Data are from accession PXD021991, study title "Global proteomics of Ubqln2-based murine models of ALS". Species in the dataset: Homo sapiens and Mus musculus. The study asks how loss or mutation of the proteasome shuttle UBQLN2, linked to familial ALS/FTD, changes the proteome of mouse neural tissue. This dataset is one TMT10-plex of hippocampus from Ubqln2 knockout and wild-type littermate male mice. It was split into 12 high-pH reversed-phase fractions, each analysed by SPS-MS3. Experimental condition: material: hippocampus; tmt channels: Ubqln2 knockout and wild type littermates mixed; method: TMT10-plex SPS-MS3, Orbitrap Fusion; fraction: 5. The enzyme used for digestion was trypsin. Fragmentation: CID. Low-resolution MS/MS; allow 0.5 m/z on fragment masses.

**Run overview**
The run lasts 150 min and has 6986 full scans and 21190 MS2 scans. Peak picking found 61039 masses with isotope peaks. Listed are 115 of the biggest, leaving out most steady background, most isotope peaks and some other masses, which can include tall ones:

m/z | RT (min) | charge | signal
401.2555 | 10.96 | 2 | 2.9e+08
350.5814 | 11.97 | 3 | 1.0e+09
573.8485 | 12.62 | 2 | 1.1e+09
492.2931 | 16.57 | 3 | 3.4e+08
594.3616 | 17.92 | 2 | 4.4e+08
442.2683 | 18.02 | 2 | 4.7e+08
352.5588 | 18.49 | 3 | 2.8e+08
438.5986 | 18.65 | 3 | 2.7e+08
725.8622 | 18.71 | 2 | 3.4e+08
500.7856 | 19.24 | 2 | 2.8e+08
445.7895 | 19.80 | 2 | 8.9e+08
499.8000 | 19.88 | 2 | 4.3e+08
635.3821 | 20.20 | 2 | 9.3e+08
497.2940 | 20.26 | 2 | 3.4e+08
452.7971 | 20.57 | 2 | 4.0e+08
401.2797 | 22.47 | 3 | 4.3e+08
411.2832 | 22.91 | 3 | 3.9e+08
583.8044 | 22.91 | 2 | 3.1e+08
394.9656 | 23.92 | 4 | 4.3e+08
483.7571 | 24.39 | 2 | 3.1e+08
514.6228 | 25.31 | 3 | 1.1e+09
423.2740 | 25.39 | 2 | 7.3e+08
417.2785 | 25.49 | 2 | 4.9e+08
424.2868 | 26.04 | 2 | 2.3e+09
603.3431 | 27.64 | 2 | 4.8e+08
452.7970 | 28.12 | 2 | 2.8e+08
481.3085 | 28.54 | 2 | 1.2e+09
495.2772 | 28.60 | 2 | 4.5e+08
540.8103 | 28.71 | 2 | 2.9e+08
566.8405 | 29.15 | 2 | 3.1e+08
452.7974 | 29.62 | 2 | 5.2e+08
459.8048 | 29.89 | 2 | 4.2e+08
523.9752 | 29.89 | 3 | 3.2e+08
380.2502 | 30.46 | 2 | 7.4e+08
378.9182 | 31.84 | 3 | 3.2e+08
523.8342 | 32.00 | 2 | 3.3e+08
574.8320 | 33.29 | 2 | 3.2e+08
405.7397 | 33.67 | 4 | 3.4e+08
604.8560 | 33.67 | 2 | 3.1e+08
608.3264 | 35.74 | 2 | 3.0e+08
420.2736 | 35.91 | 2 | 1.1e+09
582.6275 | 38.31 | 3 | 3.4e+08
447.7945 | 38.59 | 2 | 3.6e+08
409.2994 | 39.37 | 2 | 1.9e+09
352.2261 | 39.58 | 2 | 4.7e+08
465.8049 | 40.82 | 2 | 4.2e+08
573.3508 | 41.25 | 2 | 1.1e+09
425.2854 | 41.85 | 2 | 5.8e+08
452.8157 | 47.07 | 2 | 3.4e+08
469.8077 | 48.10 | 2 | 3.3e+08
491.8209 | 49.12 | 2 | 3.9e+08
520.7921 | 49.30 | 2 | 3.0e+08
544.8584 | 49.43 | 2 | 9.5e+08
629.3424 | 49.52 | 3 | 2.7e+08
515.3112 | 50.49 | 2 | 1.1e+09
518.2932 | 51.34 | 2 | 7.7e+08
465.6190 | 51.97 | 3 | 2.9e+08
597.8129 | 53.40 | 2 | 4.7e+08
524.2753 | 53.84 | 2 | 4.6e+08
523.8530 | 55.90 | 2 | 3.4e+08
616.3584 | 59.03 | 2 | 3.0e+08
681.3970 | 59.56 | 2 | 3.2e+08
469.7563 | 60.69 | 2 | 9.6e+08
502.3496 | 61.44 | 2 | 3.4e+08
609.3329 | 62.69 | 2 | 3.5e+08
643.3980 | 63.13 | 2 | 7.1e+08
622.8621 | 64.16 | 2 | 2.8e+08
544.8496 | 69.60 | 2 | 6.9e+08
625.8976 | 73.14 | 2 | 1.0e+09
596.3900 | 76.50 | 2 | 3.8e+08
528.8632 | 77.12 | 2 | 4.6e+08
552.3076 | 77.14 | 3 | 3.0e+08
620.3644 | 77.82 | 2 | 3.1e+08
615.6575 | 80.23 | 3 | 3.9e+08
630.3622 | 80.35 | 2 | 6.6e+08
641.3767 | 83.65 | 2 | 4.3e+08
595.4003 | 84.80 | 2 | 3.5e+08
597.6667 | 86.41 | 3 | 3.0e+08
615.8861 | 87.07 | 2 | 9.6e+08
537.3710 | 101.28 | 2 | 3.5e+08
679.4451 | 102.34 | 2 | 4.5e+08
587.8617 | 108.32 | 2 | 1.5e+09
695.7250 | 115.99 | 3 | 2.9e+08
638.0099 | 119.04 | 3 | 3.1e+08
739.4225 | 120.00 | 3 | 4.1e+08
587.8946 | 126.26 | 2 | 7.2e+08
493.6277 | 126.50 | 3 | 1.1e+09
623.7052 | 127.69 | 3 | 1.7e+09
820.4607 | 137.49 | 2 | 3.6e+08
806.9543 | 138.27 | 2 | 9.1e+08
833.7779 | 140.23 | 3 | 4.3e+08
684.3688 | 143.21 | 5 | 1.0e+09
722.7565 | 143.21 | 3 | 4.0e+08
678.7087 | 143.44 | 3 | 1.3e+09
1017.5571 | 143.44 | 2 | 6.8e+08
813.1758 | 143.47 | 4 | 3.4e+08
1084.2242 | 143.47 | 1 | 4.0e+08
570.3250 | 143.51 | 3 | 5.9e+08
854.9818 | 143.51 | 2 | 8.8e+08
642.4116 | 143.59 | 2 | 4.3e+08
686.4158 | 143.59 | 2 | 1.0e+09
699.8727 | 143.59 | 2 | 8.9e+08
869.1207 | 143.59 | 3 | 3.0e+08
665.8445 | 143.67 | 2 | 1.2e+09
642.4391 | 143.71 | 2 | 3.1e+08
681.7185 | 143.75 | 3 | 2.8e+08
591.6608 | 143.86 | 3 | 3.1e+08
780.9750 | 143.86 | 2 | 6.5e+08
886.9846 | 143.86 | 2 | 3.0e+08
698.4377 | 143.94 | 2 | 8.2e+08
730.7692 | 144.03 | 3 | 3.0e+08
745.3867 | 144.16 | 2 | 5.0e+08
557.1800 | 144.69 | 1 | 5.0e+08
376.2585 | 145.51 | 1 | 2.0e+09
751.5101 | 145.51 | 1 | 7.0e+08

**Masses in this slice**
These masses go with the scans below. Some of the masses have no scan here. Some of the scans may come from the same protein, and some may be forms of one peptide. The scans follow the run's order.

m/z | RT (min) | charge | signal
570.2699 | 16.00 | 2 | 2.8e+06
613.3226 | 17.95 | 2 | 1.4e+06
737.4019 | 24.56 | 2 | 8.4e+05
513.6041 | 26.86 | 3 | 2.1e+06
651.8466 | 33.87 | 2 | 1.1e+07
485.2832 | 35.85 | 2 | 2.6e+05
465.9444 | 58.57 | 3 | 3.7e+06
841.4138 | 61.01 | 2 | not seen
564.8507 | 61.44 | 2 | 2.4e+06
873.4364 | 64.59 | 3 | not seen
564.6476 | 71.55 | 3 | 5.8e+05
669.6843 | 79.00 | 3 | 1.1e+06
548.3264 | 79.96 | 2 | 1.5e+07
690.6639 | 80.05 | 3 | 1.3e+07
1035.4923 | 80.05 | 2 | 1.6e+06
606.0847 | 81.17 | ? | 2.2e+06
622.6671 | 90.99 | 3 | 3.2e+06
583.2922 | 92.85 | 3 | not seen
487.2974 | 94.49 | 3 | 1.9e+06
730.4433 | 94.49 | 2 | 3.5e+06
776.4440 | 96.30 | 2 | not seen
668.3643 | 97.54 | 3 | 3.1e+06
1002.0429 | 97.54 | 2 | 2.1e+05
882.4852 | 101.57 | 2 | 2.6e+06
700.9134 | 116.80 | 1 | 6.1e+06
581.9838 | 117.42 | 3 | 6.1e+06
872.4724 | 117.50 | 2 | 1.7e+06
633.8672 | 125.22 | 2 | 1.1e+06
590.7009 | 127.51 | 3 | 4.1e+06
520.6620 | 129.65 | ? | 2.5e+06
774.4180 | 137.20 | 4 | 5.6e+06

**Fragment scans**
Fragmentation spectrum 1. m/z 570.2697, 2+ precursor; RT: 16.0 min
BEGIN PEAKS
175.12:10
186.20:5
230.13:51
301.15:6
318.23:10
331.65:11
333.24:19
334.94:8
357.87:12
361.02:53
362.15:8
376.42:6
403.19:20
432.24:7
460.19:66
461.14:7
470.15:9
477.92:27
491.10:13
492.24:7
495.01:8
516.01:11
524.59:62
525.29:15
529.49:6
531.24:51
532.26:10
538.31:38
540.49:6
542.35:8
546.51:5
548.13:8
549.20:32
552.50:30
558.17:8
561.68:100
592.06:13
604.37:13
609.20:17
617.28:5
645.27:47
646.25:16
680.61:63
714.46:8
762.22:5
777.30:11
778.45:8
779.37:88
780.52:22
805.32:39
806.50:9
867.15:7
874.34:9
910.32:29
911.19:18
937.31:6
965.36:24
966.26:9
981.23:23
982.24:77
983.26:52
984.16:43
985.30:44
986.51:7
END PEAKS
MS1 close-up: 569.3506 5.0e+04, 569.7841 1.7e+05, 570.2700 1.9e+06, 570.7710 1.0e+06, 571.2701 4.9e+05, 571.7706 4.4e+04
Peak annotations: y1 = 175.12, y2 = 334.94, y3 = 495.01, y4 = 609.20, y6 = 779.37, b1 = 361.02, b2 = 460.19, b3 = 531.24, b4 = 645.27, b5 = 805.32, b6 = 965.36, y6-17 = 762.22, a1 = 333.24, a2 = 432.24, a4 = 617.28, a5 = 777.30, a6 = 937.31, parent-18(2+) = 561.68, b1+i = 362.15, b2+i = 461.14, b3+i = 532.26, b4+i = 646.25, y6+i = 780.52, b5+i = 806.50, b6+i = 966.26
Matches:
1. (tmt)-MVANC(cam)C(cam)R (confident)

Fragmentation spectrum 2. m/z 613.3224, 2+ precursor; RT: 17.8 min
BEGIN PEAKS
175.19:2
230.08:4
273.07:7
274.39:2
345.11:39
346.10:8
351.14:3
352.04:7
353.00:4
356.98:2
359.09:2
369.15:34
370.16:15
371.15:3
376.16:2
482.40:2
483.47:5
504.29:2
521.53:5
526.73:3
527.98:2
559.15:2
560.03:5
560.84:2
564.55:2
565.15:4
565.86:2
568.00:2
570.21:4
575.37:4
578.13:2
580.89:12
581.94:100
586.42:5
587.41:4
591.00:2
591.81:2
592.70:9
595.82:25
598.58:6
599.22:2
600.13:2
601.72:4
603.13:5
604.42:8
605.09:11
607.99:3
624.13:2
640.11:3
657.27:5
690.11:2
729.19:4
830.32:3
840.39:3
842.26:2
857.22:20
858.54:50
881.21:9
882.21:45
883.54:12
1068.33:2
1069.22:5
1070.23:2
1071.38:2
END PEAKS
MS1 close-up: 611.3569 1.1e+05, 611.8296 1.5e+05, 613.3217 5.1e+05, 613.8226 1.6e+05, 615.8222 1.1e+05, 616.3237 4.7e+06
Peak annotations: y1 = 175.19, y3 = 369.15, y9 = 881.21, b1 = 345.11, b4 = 586.42, b5 = 657.27, b7 = 857.22, y3-18 = 351.14, y3-17 = 352.04, parent-18(2+) = 604.42, parent-17(2+) = 605.09
Matches:
1. (tmt)-DPGSAAEPPR (fairly confident)

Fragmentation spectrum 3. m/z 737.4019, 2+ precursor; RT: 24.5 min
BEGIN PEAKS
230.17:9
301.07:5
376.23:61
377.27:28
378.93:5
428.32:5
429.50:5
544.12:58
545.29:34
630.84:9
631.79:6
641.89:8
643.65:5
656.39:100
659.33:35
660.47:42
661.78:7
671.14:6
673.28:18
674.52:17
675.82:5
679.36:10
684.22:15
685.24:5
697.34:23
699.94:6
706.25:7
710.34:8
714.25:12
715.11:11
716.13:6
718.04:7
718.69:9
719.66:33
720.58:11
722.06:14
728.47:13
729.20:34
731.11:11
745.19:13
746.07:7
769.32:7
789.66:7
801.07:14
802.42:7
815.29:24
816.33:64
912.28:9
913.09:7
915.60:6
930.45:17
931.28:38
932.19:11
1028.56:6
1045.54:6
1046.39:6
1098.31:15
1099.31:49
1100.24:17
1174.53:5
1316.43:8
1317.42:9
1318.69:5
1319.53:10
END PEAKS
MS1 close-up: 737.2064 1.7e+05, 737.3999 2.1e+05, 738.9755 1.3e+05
Peak annotations: y1 = 376.23, y4 = 659.33, y7 = 930.45, y8 = 1045.54, b1 = 301.07, b3 = 544.12, b4 = 673.28, b6 = 815.29, b7 = 912.28, b9 = 1098.31, y8-17 = 1028.56, parent-18(2+) = 728.47, parent-17(2+) = 729.20, b7+i = 913.09
Matches:
1. (tmt)-AQDEAAPADK(tmt) (confident)

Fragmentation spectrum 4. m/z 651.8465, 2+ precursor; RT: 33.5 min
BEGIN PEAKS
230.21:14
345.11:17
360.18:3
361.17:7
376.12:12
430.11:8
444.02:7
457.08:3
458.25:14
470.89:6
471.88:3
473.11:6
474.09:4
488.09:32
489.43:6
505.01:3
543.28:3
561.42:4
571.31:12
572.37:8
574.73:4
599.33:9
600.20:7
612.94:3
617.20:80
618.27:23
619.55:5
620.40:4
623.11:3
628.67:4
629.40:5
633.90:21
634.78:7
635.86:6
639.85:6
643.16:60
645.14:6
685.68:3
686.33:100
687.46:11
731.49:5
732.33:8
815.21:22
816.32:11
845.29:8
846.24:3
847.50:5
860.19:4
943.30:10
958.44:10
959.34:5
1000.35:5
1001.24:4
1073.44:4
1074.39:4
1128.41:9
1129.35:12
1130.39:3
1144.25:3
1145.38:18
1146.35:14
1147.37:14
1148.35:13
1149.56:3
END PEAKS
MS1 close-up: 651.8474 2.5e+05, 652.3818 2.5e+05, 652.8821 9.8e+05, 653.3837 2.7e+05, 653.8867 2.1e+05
Peak annotations: y3 = 360.18, y4 = 488.09, y5 = 617.20, y6 = 732.33, y7 = 845.29, y8 = 958.44, b1 = 345.11, b2 = 458.25, b3 = 571.31, b4 = 686.33, b5 = 815.21, b6 = 943.30, b7 = 1000.35, b8 = 1128.41, y5-18 = 599.33, a2 = 430.11, a3 = 543.28, parent-18(2+) = 643.16, y5+i = 618.27, b4+i = 687.46, b5+i = 816.32, y7+i = 846.24, y8+i = 959.34, b7+i = 1001.24
Matches:
1. (tmt)-DIIDEQGQR (confident)

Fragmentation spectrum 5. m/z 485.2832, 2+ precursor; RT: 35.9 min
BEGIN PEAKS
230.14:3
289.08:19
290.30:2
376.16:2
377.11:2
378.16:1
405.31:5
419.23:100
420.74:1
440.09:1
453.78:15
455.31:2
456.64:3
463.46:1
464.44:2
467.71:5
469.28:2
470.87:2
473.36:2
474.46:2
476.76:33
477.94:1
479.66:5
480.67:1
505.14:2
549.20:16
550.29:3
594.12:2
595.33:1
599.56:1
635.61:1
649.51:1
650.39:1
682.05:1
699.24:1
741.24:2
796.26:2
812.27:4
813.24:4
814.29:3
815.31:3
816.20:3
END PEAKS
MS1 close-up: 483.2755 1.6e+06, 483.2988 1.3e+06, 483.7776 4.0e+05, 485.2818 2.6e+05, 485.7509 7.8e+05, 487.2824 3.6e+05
Peak annotations: -
Matches: no confident match

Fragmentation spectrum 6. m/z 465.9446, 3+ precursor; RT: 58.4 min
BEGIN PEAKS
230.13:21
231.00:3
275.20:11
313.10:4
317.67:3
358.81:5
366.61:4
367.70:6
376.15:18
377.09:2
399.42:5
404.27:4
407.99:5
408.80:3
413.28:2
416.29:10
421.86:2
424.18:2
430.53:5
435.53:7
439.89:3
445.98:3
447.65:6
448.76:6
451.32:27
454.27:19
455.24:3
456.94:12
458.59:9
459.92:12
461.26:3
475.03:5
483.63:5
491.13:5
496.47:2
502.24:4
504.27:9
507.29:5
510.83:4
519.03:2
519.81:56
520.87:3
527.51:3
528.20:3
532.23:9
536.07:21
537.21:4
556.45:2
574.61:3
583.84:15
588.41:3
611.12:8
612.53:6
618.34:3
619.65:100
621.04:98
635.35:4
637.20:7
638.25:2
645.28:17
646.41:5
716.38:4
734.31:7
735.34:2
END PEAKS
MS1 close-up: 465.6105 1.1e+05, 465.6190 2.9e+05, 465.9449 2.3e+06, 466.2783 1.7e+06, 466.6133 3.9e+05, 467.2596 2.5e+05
Peak annotations: y1 = 376.15, y2 = 536.07, y3 = 637.20, y4 = 734.31, b2(2+) = 275.20, b2-17 = 532.23, b3-17 = 645.28, parent-18(3+) = 459.92, y1+i = 377.09, y2+i = 537.21, y3+i = 638.25, b3-17+i = 646.41, y4+i = 735.34
Matches:
1. (tmt)-YRLPTC(cam)K(tmt) (confident)

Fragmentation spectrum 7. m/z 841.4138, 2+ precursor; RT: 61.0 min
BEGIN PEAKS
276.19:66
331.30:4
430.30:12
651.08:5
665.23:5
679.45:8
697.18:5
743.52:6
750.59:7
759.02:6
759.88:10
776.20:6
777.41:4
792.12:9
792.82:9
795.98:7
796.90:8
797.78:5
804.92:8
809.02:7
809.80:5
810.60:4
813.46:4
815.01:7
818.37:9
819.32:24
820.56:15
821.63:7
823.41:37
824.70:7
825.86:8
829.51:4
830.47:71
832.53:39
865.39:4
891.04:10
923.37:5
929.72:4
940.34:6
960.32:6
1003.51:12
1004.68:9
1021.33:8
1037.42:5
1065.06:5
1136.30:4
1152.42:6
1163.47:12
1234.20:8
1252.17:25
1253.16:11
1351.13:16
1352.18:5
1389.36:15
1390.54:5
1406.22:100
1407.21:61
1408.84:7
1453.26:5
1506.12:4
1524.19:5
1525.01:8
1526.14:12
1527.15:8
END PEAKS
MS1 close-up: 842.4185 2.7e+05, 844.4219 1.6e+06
Peak annotations: y2 = 276.19, y7 = 792.12, y8 = 923.37, y9 = 1037.42, y11 = 1252.17, b2 = 430.30, b7 = 1003.51, b8 = 1163.47, b11-17 = 1389.36, parent-18(2+) = 832.53, b7+i = 1004.68, y11+i = 1253.16, b11-17+i = 1390.54
Matches:
1. (tmt)-TVTNNMLC(cam)AGDTR (confident)

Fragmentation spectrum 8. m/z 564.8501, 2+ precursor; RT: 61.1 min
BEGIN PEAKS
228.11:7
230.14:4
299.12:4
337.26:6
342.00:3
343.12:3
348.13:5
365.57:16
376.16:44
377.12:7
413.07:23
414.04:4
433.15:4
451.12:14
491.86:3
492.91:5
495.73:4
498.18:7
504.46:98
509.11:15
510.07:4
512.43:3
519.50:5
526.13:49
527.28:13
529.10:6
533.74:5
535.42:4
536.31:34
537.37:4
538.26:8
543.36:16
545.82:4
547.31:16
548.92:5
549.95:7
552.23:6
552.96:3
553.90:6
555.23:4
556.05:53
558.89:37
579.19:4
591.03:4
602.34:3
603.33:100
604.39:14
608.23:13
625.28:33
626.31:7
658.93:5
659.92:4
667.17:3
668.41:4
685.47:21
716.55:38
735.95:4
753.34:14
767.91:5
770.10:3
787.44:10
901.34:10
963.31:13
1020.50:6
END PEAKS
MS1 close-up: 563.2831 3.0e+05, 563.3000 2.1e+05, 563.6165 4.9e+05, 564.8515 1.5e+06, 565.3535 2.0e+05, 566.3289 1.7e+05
Peak annotations: y1 = 376.16, y2 = 504.46, y3 = 603.33, y4 = 716.55, y5 = 787.44, y6 = 901.34, y6(2+) = 451.12, b2 = 228.11, b3 = 342.00, b4 = 413.07, b5 = 526.13, b6 = 625.28, b7 = 753.34, b5-17 = 509.11, b6-17 = 608.23, parent-18(2+) = 556.05, y1+i = 377.12, b4+i = 414.04, b5-17+i = 510.07, b5+i = 527.28, y3+i = 604.39, b6+i = 626.31
Matches:
1. NLNAIVQK(tmt) (confident)

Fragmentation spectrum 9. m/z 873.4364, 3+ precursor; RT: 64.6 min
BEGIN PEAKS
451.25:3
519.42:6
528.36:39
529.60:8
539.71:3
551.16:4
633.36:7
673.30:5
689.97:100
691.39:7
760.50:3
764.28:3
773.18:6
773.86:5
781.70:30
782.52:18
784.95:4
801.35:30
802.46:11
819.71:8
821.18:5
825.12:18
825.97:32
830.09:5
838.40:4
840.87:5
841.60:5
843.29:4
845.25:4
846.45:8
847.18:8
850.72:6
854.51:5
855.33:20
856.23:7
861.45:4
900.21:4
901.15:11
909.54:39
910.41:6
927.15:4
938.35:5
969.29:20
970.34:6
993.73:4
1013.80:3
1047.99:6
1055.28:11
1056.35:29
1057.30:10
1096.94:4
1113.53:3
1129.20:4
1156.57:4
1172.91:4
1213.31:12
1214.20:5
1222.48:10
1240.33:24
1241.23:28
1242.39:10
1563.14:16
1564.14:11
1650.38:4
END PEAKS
Peak annotations: y9 = 901.15, y9(2+) = 451.25, y11 = 1055.28, y11(2+) = 528.36, y16(2+) = 781.70, y17(2+) = 825.12, y19(2+) = 909.54, b7 = 801.35, b9 = 969.29, b10 = 1056.35, b12 = 1240.33, b24(2+) = 1172.91, b25-18(2+) = 1213.31, y6 or y14(2+) = 689.97, b25(2+) or b12-18 = 1222.48, b7+i = 802.46, b9+i = 970.34, b10+i = 1057.30
Matches:
1. (tmt)-SSGTAPAPASPSPPEPGPGGEAESVR (fairly confident)

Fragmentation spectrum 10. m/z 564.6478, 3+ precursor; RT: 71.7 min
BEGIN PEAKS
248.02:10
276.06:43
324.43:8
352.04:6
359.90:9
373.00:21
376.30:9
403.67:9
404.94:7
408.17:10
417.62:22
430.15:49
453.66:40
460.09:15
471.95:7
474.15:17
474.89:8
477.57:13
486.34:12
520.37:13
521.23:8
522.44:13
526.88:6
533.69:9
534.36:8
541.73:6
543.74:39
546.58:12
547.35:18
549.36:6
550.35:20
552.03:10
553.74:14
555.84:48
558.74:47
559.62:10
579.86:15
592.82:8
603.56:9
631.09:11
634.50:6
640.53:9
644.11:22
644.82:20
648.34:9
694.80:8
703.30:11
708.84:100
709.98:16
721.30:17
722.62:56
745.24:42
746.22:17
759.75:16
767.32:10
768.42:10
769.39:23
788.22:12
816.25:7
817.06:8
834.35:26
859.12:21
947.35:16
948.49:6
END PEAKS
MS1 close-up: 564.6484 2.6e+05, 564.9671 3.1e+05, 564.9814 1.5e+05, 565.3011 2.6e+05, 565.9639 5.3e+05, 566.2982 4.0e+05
Peak annotations: y2 = 276.06, y3 = 404.94, y4 = 534.36, y6 = 745.24, y6(2+) = 373.00, y7(2+) = 430.15, b5 = 834.35, b5(2+) = 417.62, b6 = 947.35, b6(2+) = 474.15, b8(2+) = 579.86, b10(2+) = 708.84, b11(2+) = 759.75, b5-18 = 816.25, b9(2+) or y11-18(2+) = 644.82, b3 or y5 = 648.34, parent-18(3+) = 558.74, y6+i = 746.22, b6+i = 948.49
Matches:
1. (tmt)-RVYVSLPNEETR (confident)

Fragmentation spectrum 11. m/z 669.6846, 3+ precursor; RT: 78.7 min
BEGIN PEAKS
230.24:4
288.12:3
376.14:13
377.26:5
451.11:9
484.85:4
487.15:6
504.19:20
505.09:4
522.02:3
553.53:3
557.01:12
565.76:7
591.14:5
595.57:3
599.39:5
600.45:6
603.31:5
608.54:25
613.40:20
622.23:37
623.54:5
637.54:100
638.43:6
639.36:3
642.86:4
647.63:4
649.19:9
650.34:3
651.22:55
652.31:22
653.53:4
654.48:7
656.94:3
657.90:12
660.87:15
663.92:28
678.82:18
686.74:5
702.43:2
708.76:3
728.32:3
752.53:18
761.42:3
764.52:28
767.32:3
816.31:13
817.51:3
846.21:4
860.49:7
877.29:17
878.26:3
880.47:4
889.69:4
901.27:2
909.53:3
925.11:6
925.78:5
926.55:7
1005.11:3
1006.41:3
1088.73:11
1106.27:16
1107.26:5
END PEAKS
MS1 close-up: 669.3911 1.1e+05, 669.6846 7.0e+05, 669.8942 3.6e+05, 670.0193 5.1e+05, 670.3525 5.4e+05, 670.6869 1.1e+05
Peak annotations: y1 = 376.14, y2 = 504.19, y3 = 651.22, y4 = 764.52, y5(2+) = 451.11, y7(2+) = 565.76, b6 = 877.29, b8 = 1106.27, b9(2+) = 622.23, b10(2+) = 678.82, b11(2+) = 752.53, y9-18(2+) = 657.90, b9-18(2+) = 613.40, parent-18(3+) = 663.92, y2+i = 505.09, y3+i = 652.31, b6+i = 878.26, b8+i = 1107.26
Matches:
1. (tmt)-EQMGSDQTHLFQK(tmt) (confident)

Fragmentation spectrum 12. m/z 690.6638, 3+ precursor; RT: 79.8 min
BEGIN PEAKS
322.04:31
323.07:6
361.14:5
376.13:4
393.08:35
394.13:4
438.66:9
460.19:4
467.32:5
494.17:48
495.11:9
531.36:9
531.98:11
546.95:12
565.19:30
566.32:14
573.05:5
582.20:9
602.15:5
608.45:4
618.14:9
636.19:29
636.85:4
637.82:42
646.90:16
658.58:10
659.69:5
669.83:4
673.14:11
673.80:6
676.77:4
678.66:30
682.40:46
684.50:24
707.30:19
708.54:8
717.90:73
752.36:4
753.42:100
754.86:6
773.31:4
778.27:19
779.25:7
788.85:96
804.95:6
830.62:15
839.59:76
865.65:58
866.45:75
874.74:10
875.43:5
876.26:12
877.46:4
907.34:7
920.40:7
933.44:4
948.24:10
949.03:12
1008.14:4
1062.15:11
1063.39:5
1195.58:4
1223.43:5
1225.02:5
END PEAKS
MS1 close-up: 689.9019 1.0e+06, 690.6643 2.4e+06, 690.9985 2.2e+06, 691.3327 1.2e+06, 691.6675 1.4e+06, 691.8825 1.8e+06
Peak annotations: y2 = 322.04, y3 = 393.08, y4 = 494.17, y5 = 565.19, y6 = 636.19, y7 = 707.30, y8 = 778.27, y9 = 907.34, b7 = 876.26, b7(2+) = 438.66, b8 = 933.44, b9(2+) = 531.98, b10(2+) = 582.20, b11(2+) = 646.90, b12(2+) = 682.40, b13(2+) = 717.90, b14(2+) = 753.42, b15(2+) = 788.85, b16(2+) = 839.59, b17(2+) = 874.74, b18(2+) = 948.24, y3-17 = 376.13, y6-18 = 618.14, b11-18(2+) = 637.82, b12-18(2+) = 673.14, parent-18(3+) = 684.50, y3+i = 394.13, y4+i = 495.11, y5+i = 566.32, y8+i = 779.25
Matches:
1. (tmt)-ESGC(cam)AAAGETEAAAATAFR (confident)

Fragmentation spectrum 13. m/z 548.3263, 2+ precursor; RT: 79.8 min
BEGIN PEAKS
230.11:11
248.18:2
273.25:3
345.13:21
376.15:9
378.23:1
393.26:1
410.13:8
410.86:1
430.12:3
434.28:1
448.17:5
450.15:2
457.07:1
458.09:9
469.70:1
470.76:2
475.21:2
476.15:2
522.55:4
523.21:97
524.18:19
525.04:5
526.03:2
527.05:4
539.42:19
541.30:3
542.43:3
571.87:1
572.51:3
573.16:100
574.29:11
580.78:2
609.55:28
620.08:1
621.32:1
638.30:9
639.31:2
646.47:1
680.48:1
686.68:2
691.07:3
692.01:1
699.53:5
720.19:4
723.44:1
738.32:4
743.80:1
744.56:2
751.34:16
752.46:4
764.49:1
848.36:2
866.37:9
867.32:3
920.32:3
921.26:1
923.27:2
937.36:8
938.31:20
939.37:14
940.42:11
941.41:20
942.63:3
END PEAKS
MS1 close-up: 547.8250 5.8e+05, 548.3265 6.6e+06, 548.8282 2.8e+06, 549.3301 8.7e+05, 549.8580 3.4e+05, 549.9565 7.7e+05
Peak annotations: -
Matches: unassigned

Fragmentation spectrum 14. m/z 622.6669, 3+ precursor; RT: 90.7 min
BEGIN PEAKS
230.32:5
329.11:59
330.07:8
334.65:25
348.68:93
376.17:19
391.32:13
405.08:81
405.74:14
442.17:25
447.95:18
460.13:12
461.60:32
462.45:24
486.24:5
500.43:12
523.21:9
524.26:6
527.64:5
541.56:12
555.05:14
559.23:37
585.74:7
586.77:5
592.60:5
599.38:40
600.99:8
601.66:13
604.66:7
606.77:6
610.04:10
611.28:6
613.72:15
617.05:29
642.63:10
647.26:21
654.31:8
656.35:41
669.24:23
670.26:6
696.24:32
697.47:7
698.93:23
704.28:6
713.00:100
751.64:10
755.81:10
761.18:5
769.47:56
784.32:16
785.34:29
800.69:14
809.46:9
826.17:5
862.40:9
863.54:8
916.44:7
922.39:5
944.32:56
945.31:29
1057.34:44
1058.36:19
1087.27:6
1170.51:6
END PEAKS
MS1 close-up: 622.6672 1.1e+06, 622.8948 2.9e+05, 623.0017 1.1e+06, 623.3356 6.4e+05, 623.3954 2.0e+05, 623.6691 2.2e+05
Peak annotations: y3 = 329.11, y4 = 442.17, y6 = 669.24, y7 = 784.32, y8 = 944.32, y9 = 1057.34, y10 = 1170.51, y10(2+) = 585.74, y11(2+) = 654.31, b3 = 559.23, b4 = 696.24, b4(2+) = 348.68, b5(2+) = 405.08, b6 = 922.39, b6(2+) = 461.60, b7(2+) = 541.56, b8(2+) = 599.38, b9(2+) = 656.35, b10(2+) = 713.00, b11(2+) = 769.47, b9-18(2+) = 647.26, y6+i = 670.26, y8+i = 945.31, y9+i = 1058.36
Matches:
1. (tmt)-SNQHLIC(cam)DNLLPGR (confident)

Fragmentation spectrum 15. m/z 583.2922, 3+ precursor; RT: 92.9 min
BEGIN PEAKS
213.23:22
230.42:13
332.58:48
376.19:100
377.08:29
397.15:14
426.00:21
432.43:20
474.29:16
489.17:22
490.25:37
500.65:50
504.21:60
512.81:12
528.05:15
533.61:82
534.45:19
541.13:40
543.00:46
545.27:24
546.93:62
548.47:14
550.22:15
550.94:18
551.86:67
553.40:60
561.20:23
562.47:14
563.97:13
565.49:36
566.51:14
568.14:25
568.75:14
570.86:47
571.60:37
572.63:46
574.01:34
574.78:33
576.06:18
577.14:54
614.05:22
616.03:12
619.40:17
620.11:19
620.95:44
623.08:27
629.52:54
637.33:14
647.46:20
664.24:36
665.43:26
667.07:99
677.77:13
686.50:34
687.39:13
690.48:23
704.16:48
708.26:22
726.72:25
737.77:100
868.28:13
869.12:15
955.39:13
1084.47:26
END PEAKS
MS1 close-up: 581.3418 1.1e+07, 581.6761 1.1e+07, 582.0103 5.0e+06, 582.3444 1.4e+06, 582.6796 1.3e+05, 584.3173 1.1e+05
Peak annotations: y1 = 376.19, y2 = 504.21, y3 = 664.24, y3(2+) = 332.58, y4(2+) = 397.15, y8(2+) = 629.52, b2 = 490.25, b4 = 708.26, b5 = 868.28, b6 = 955.39, b7 = 1084.47, b7(2+) = 543.00, b7-18(2+) = 533.61, y9(2+) or b9(2+) = 686.50, parent-18(3+) = 577.14
Matches:
1. (tmt)-FLMSC(cam)SEC(cam)QK(tmt) (confident)

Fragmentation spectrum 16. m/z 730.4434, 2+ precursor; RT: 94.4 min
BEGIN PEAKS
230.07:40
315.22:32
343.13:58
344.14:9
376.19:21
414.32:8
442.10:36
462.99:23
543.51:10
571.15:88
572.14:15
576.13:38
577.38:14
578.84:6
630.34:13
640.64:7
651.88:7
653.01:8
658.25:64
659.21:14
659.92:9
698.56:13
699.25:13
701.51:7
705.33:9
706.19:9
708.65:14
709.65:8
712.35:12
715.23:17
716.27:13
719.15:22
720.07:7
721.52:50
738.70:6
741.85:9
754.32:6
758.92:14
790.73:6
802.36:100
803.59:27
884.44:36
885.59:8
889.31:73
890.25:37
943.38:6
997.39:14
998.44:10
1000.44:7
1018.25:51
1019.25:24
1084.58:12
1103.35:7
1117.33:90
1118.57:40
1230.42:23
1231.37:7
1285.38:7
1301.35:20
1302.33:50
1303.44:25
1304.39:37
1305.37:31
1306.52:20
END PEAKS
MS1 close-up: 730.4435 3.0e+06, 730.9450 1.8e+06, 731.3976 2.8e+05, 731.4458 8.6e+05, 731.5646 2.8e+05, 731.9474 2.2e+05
Peak annotations: y1 = 376.19, y2 = 462.99, y3 = 576.13, y4 = 705.33, y5 = 802.36, y6 = 889.31, y7 = 1018.25, y8 = 1117.33, b1 = 343.13, b2 = 442.10, b3 = 571.15, b4 = 658.25, b6 = 884.44, b7 = 997.39, b8 = 1084.58, y7-18 = 1000.44, a1 = 315.22, a2 = 414.32, parent-18(2+) = 721.52, b3+i = 572.14, b4+i = 659.21, b6+i = 885.59, y6+i = 890.25, b7+i = 998.44, y7+i = 1019.25
Matches:
1. (tmt)-IVESPELSK(tmt) (confident)

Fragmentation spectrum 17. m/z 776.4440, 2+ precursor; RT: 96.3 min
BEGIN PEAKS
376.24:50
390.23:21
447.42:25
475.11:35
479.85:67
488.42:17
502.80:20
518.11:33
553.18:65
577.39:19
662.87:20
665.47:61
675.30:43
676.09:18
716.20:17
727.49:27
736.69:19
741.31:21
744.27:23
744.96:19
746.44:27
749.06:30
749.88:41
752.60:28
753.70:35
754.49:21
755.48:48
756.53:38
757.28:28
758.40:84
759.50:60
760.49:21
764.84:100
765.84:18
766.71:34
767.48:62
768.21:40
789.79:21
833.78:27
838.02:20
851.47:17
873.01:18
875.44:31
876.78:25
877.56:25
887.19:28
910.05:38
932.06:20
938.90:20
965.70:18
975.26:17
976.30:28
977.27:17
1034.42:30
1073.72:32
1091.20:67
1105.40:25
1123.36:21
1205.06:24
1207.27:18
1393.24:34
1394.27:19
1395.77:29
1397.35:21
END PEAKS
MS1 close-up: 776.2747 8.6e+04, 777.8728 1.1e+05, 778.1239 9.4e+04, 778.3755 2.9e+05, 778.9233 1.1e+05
Peak annotations: y1 = 376.24, y2 = 447.42, y3 = 518.11, y4 = 665.47, b4 = 675.30, b7 = 1034.42, b8 = 1105.40, parent-18(2+) = 767.48, parent-17(2+) = 768.21
Matches:
1. (tmt)-DENSVIFAAK(tmt) (confident)

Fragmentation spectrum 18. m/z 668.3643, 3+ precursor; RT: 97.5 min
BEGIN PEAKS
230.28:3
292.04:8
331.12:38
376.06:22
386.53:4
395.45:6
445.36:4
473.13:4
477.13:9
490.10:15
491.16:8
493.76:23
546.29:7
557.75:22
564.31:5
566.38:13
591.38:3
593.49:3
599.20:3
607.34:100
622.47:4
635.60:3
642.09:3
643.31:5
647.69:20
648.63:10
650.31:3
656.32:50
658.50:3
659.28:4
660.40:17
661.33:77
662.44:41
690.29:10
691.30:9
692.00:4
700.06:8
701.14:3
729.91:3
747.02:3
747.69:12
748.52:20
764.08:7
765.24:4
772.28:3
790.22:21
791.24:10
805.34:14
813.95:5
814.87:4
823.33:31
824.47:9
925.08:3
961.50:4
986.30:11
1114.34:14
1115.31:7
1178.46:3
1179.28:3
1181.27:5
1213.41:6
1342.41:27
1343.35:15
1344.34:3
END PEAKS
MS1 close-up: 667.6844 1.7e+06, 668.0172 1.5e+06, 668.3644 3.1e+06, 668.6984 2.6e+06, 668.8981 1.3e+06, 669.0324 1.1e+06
Peak annotations: y1 = 376.06, y2 = 477.13, y3 = 564.31, y4 = 661.33, y5 = 790.22, y6(2+) = 445.36, b4 = 660.40, b6 = 986.30, b6(2+) = 493.76, b7 = 1114.34, b7(2+) = 557.75, b8 = 1213.41, b8(2+) = 607.34, b9 = 1342.41, y3-18 = 546.29, y5-18 = 772.28, b4-18 = 642.09, a1 or y4(2+) = 331.12, b5-18 or b12-18(2+) = 805.34, b5 or y12(2+) = 823.33, y5+i = 791.24, b7+i = 1115.31, b9+i = 1343.35
Matches:
1. (tmt)-ELSTYYQVEPSTK(tmt) (confident)

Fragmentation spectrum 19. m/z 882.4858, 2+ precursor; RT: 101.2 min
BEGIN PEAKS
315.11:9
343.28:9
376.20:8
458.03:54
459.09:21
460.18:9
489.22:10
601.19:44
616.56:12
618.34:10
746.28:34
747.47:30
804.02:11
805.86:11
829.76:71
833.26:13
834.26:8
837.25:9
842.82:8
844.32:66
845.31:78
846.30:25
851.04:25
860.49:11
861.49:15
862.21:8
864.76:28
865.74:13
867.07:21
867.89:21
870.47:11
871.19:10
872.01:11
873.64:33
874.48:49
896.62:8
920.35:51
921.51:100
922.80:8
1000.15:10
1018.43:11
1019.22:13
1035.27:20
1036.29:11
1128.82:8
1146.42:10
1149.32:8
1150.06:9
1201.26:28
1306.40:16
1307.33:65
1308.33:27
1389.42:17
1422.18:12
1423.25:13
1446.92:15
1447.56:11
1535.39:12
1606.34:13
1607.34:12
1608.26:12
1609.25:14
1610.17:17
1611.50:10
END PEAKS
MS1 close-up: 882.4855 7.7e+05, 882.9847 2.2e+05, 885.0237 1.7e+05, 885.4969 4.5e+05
Peak annotations: y1 = 376.20, y2 = 489.22, y4 = 746.28, y5 = 833.26, y6 = 920.35, y7 = 1035.27, y10 = 1306.40, b1 = 343.28, b2 = 458.03, b6 = 844.32, b8 = 1018.43, a1 = 315.11, parent-18(2+) = 873.64, b2+i = 459.09, y5+i = 834.26, y7+i = 1036.29
Matches:
1. (tmt)-IDGTIDSSPC(cam)LK(tmt) (confident)

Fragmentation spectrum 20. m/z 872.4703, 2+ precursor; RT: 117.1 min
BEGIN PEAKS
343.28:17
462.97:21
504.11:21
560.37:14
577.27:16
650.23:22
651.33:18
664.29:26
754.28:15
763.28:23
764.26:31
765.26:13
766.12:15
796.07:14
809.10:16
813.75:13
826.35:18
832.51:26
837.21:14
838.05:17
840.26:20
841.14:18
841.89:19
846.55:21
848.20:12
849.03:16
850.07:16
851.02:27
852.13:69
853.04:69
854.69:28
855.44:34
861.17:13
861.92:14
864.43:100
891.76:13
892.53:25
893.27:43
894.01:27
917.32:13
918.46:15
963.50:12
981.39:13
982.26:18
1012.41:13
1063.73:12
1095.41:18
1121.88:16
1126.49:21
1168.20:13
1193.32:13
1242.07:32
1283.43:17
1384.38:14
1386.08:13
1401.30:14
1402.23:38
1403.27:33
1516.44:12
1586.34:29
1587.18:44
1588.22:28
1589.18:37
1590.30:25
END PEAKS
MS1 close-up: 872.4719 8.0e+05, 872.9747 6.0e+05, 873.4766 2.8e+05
Peak annotations: y2 = 462.97, y3 = 577.27, y4 = 664.29, y6 = 852.13, y7 = 981.39, b1 = 343.28, b3 = 650.23, b4 = 763.28, b5 = 892.53
Matches:
1. (tmt)-LC(cam)FLESTSNSK(tmt) (confident)

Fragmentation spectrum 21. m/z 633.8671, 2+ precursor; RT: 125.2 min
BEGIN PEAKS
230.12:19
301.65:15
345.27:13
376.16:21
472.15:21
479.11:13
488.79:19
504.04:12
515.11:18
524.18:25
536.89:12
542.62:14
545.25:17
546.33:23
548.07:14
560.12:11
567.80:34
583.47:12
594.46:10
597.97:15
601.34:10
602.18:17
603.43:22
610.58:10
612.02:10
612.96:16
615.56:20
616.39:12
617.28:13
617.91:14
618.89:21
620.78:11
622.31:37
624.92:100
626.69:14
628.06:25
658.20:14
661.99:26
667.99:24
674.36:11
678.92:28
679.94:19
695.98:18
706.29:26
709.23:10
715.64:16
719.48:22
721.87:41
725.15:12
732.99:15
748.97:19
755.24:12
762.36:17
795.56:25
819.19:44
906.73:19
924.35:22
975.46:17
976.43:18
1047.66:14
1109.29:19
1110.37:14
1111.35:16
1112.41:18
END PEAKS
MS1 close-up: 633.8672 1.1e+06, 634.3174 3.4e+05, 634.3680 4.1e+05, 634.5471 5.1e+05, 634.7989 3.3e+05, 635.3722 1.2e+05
Peak annotations: y8 = 924.35, b2 = 472.15, b4 = 706.29, b5 = 819.19, b7-18 = 975.46, parent-18(2+) = 624.92
Matches:
1. (tmt)-LESFISSVR (tentative)

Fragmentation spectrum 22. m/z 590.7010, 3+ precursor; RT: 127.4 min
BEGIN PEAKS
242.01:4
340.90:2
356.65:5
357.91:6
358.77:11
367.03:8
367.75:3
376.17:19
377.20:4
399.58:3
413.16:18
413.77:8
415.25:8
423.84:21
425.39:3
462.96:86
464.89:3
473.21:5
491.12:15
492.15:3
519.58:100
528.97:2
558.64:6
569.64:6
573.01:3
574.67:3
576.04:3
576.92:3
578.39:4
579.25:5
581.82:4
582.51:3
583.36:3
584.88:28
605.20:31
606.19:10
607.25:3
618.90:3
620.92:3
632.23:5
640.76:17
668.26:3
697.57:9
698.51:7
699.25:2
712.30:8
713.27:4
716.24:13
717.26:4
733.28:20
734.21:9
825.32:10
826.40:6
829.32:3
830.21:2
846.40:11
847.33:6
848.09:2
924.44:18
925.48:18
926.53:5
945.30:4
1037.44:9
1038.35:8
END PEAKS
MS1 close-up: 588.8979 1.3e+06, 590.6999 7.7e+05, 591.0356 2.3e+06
Peak annotations: y1 = 376.17, y2 = 491.12, y3 = 605.20, y4 = 733.28, y4(2+) = 367.03, y5 = 846.40, y5(2+) = 423.84, b4 = 712.30, b5 = 825.32, b5(2+) = 413.16, b6 = 924.44, b6(2+) = 462.96, b7 = 1037.44, b7(2+) = 519.58, b8(2+) = 583.36, b9(2+) = 640.76, y4-17 = 716.24, y1+i = 377.20, y2+i = 492.15, y3+i = 606.19, b4+i = 713.27, y4-17+i = 717.26, y4+i = 734.21, b5+i = 826.40, y5+i = 847.33
Matches:
1. (tmt)-IIQQIVIQNDK(tmt) (confident)

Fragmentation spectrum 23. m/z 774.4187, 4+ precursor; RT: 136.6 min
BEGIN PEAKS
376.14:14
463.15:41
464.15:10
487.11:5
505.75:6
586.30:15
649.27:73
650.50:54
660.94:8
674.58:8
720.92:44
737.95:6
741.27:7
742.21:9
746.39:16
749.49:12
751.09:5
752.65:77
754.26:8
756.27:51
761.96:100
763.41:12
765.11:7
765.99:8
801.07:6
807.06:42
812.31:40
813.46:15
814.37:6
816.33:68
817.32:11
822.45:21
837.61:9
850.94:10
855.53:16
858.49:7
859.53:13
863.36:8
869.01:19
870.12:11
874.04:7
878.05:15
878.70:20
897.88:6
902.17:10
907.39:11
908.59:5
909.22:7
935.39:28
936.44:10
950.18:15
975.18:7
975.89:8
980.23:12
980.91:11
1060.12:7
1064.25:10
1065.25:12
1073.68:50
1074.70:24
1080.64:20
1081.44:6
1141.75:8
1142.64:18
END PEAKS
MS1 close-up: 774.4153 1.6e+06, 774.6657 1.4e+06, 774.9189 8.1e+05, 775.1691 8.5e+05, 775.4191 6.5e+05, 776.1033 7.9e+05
Peak annotations: y1 = 376.14, y3 = 649.27, y7(2+) = 660.94, y12(2+) = 863.36, y18(2+) = 1141.75, b3 = 586.30, b15(2+) = 859.53, b18(2+) = 980.91, y13-18(2+) = 897.88, b13-18(2+) = 763.41, b14-18(2+) = 807.06, b14(2+) or b20(3+) = 816.33, y13(2+) or b22(3+) = 907.39
Matches:
1. (tmt)-AERNIHTGSSSSSSSGSVK(tmt)QLC(cam)K(tmt) (tentative)

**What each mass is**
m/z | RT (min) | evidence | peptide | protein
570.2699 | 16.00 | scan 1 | (tmt)-MVANC(cam)C(cam)R | Ryr2
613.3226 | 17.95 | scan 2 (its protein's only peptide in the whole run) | (tmt)-DPGSAAEPPR | Scaf4 (rests on one peptide)
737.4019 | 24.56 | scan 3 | (tmt)-AQDEAAPADK(tmt) | Nol4
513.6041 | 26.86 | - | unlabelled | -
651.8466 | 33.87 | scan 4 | (tmt)-DIIDEQGQR | Ryr2
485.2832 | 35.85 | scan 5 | unlabelled | -
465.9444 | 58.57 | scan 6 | (tmt)-YRLPTC(cam)K(tmt) | Sec23ip
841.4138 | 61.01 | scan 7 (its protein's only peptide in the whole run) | (tmt)-TVTNNMLC(cam)AGDTR | Plat (rests on one peptide)
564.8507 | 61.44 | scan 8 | NLNAIVQK(tmt) | Coro1a
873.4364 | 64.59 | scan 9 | (tmt)-SSGTAPAPASPSPPEPGPGGEAESVR | Spast
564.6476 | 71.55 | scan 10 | (tmt)-RVYVSLPNEETR | Spast
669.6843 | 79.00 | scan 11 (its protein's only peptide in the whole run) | (tmt)-EQMGSDQTHLFQK(tmt) | Avl9 (rests on one peptide)
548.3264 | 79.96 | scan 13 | unlabelled | -
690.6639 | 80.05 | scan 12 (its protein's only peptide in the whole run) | (tmt)-ESGC(cam)AAAGETEAAAATAFR | Fam177a1 (rests on one peptide)
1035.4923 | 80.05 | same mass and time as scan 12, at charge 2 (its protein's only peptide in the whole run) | (tmt)-ESGC(cam)AAAGETEAAAATAFR | Fam177a1 (rests on one peptide)
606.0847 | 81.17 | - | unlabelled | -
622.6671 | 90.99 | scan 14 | (tmt)-SNQHLIC(cam)DNLLPGR | Ryr2
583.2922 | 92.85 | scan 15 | (tmt)-FLMSC(cam)SEC(cam)QK(tmt) | Nol4
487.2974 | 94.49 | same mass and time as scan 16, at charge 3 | (tmt)-IVESPELSK(tmt) | Sec23ip
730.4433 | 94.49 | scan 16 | (tmt)-IVESPELSK(tmt) | Sec23ip
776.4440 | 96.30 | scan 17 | (tmt)-DENSVIFAAK(tmt) | Sos2
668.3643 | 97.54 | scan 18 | (tmt)-ELSTYYQVEPSTK(tmt) | Ryr2
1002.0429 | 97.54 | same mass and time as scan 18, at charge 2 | (tmt)-ELSTYYQVEPSTK(tmt) | Ryr2
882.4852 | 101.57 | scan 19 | (tmt)-IDGTIDSSPC(cam)LK(tmt) | Ryr2
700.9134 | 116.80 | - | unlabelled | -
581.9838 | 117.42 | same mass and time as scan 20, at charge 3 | (tmt)-LC(cam)FLESTSNSK(tmt) | Ryr2
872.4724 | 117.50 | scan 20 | (tmt)-LC(cam)FLESTSNSK(tmt) | Ryr2
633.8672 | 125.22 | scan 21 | (tmt)-LESFISSVR (uncertain) | Sos2, if the peptide is right
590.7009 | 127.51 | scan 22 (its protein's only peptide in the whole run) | (tmt)-IIQQIVIQNDK(tmt) | Daam1 (rests on one peptide)
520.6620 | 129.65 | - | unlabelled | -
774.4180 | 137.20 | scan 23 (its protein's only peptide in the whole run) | (tmt)-AERNIHTGSSSSSSSGSVK(tmt)QLC(cam)K(tmt) (uncertain) | KIAA0232, if the peptide is right (rests on one peptide)

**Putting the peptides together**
- Scans 1, 4, 14, 18, 19 and 20: 6 peptides of Ryanodine receptor 2 (Ryr2, E9Q401). These scans cover residues 46-56, 627-640, 1273-1284, 1527-1539, 2191-2197 and 3895-3903 of its 4966 residues.
- Scans 3 and 15: 2 peptides of Nucleolar protein 4 (Nol4, P60954). These scans cover residues 154-163 and 449-458 of its 483 residues.
- Scans 6 and 16: 2 peptides of SEC23-interacting protein (Sec23ip, G3X928). These scans cover residues 807-813 and 921-929 of its 998 residues.
- Scans 9 and 10: 2 peptides of Spastin (Spast, Q9QYY8). These scans cover residues 90-115 and 501-512 of its 614 residues.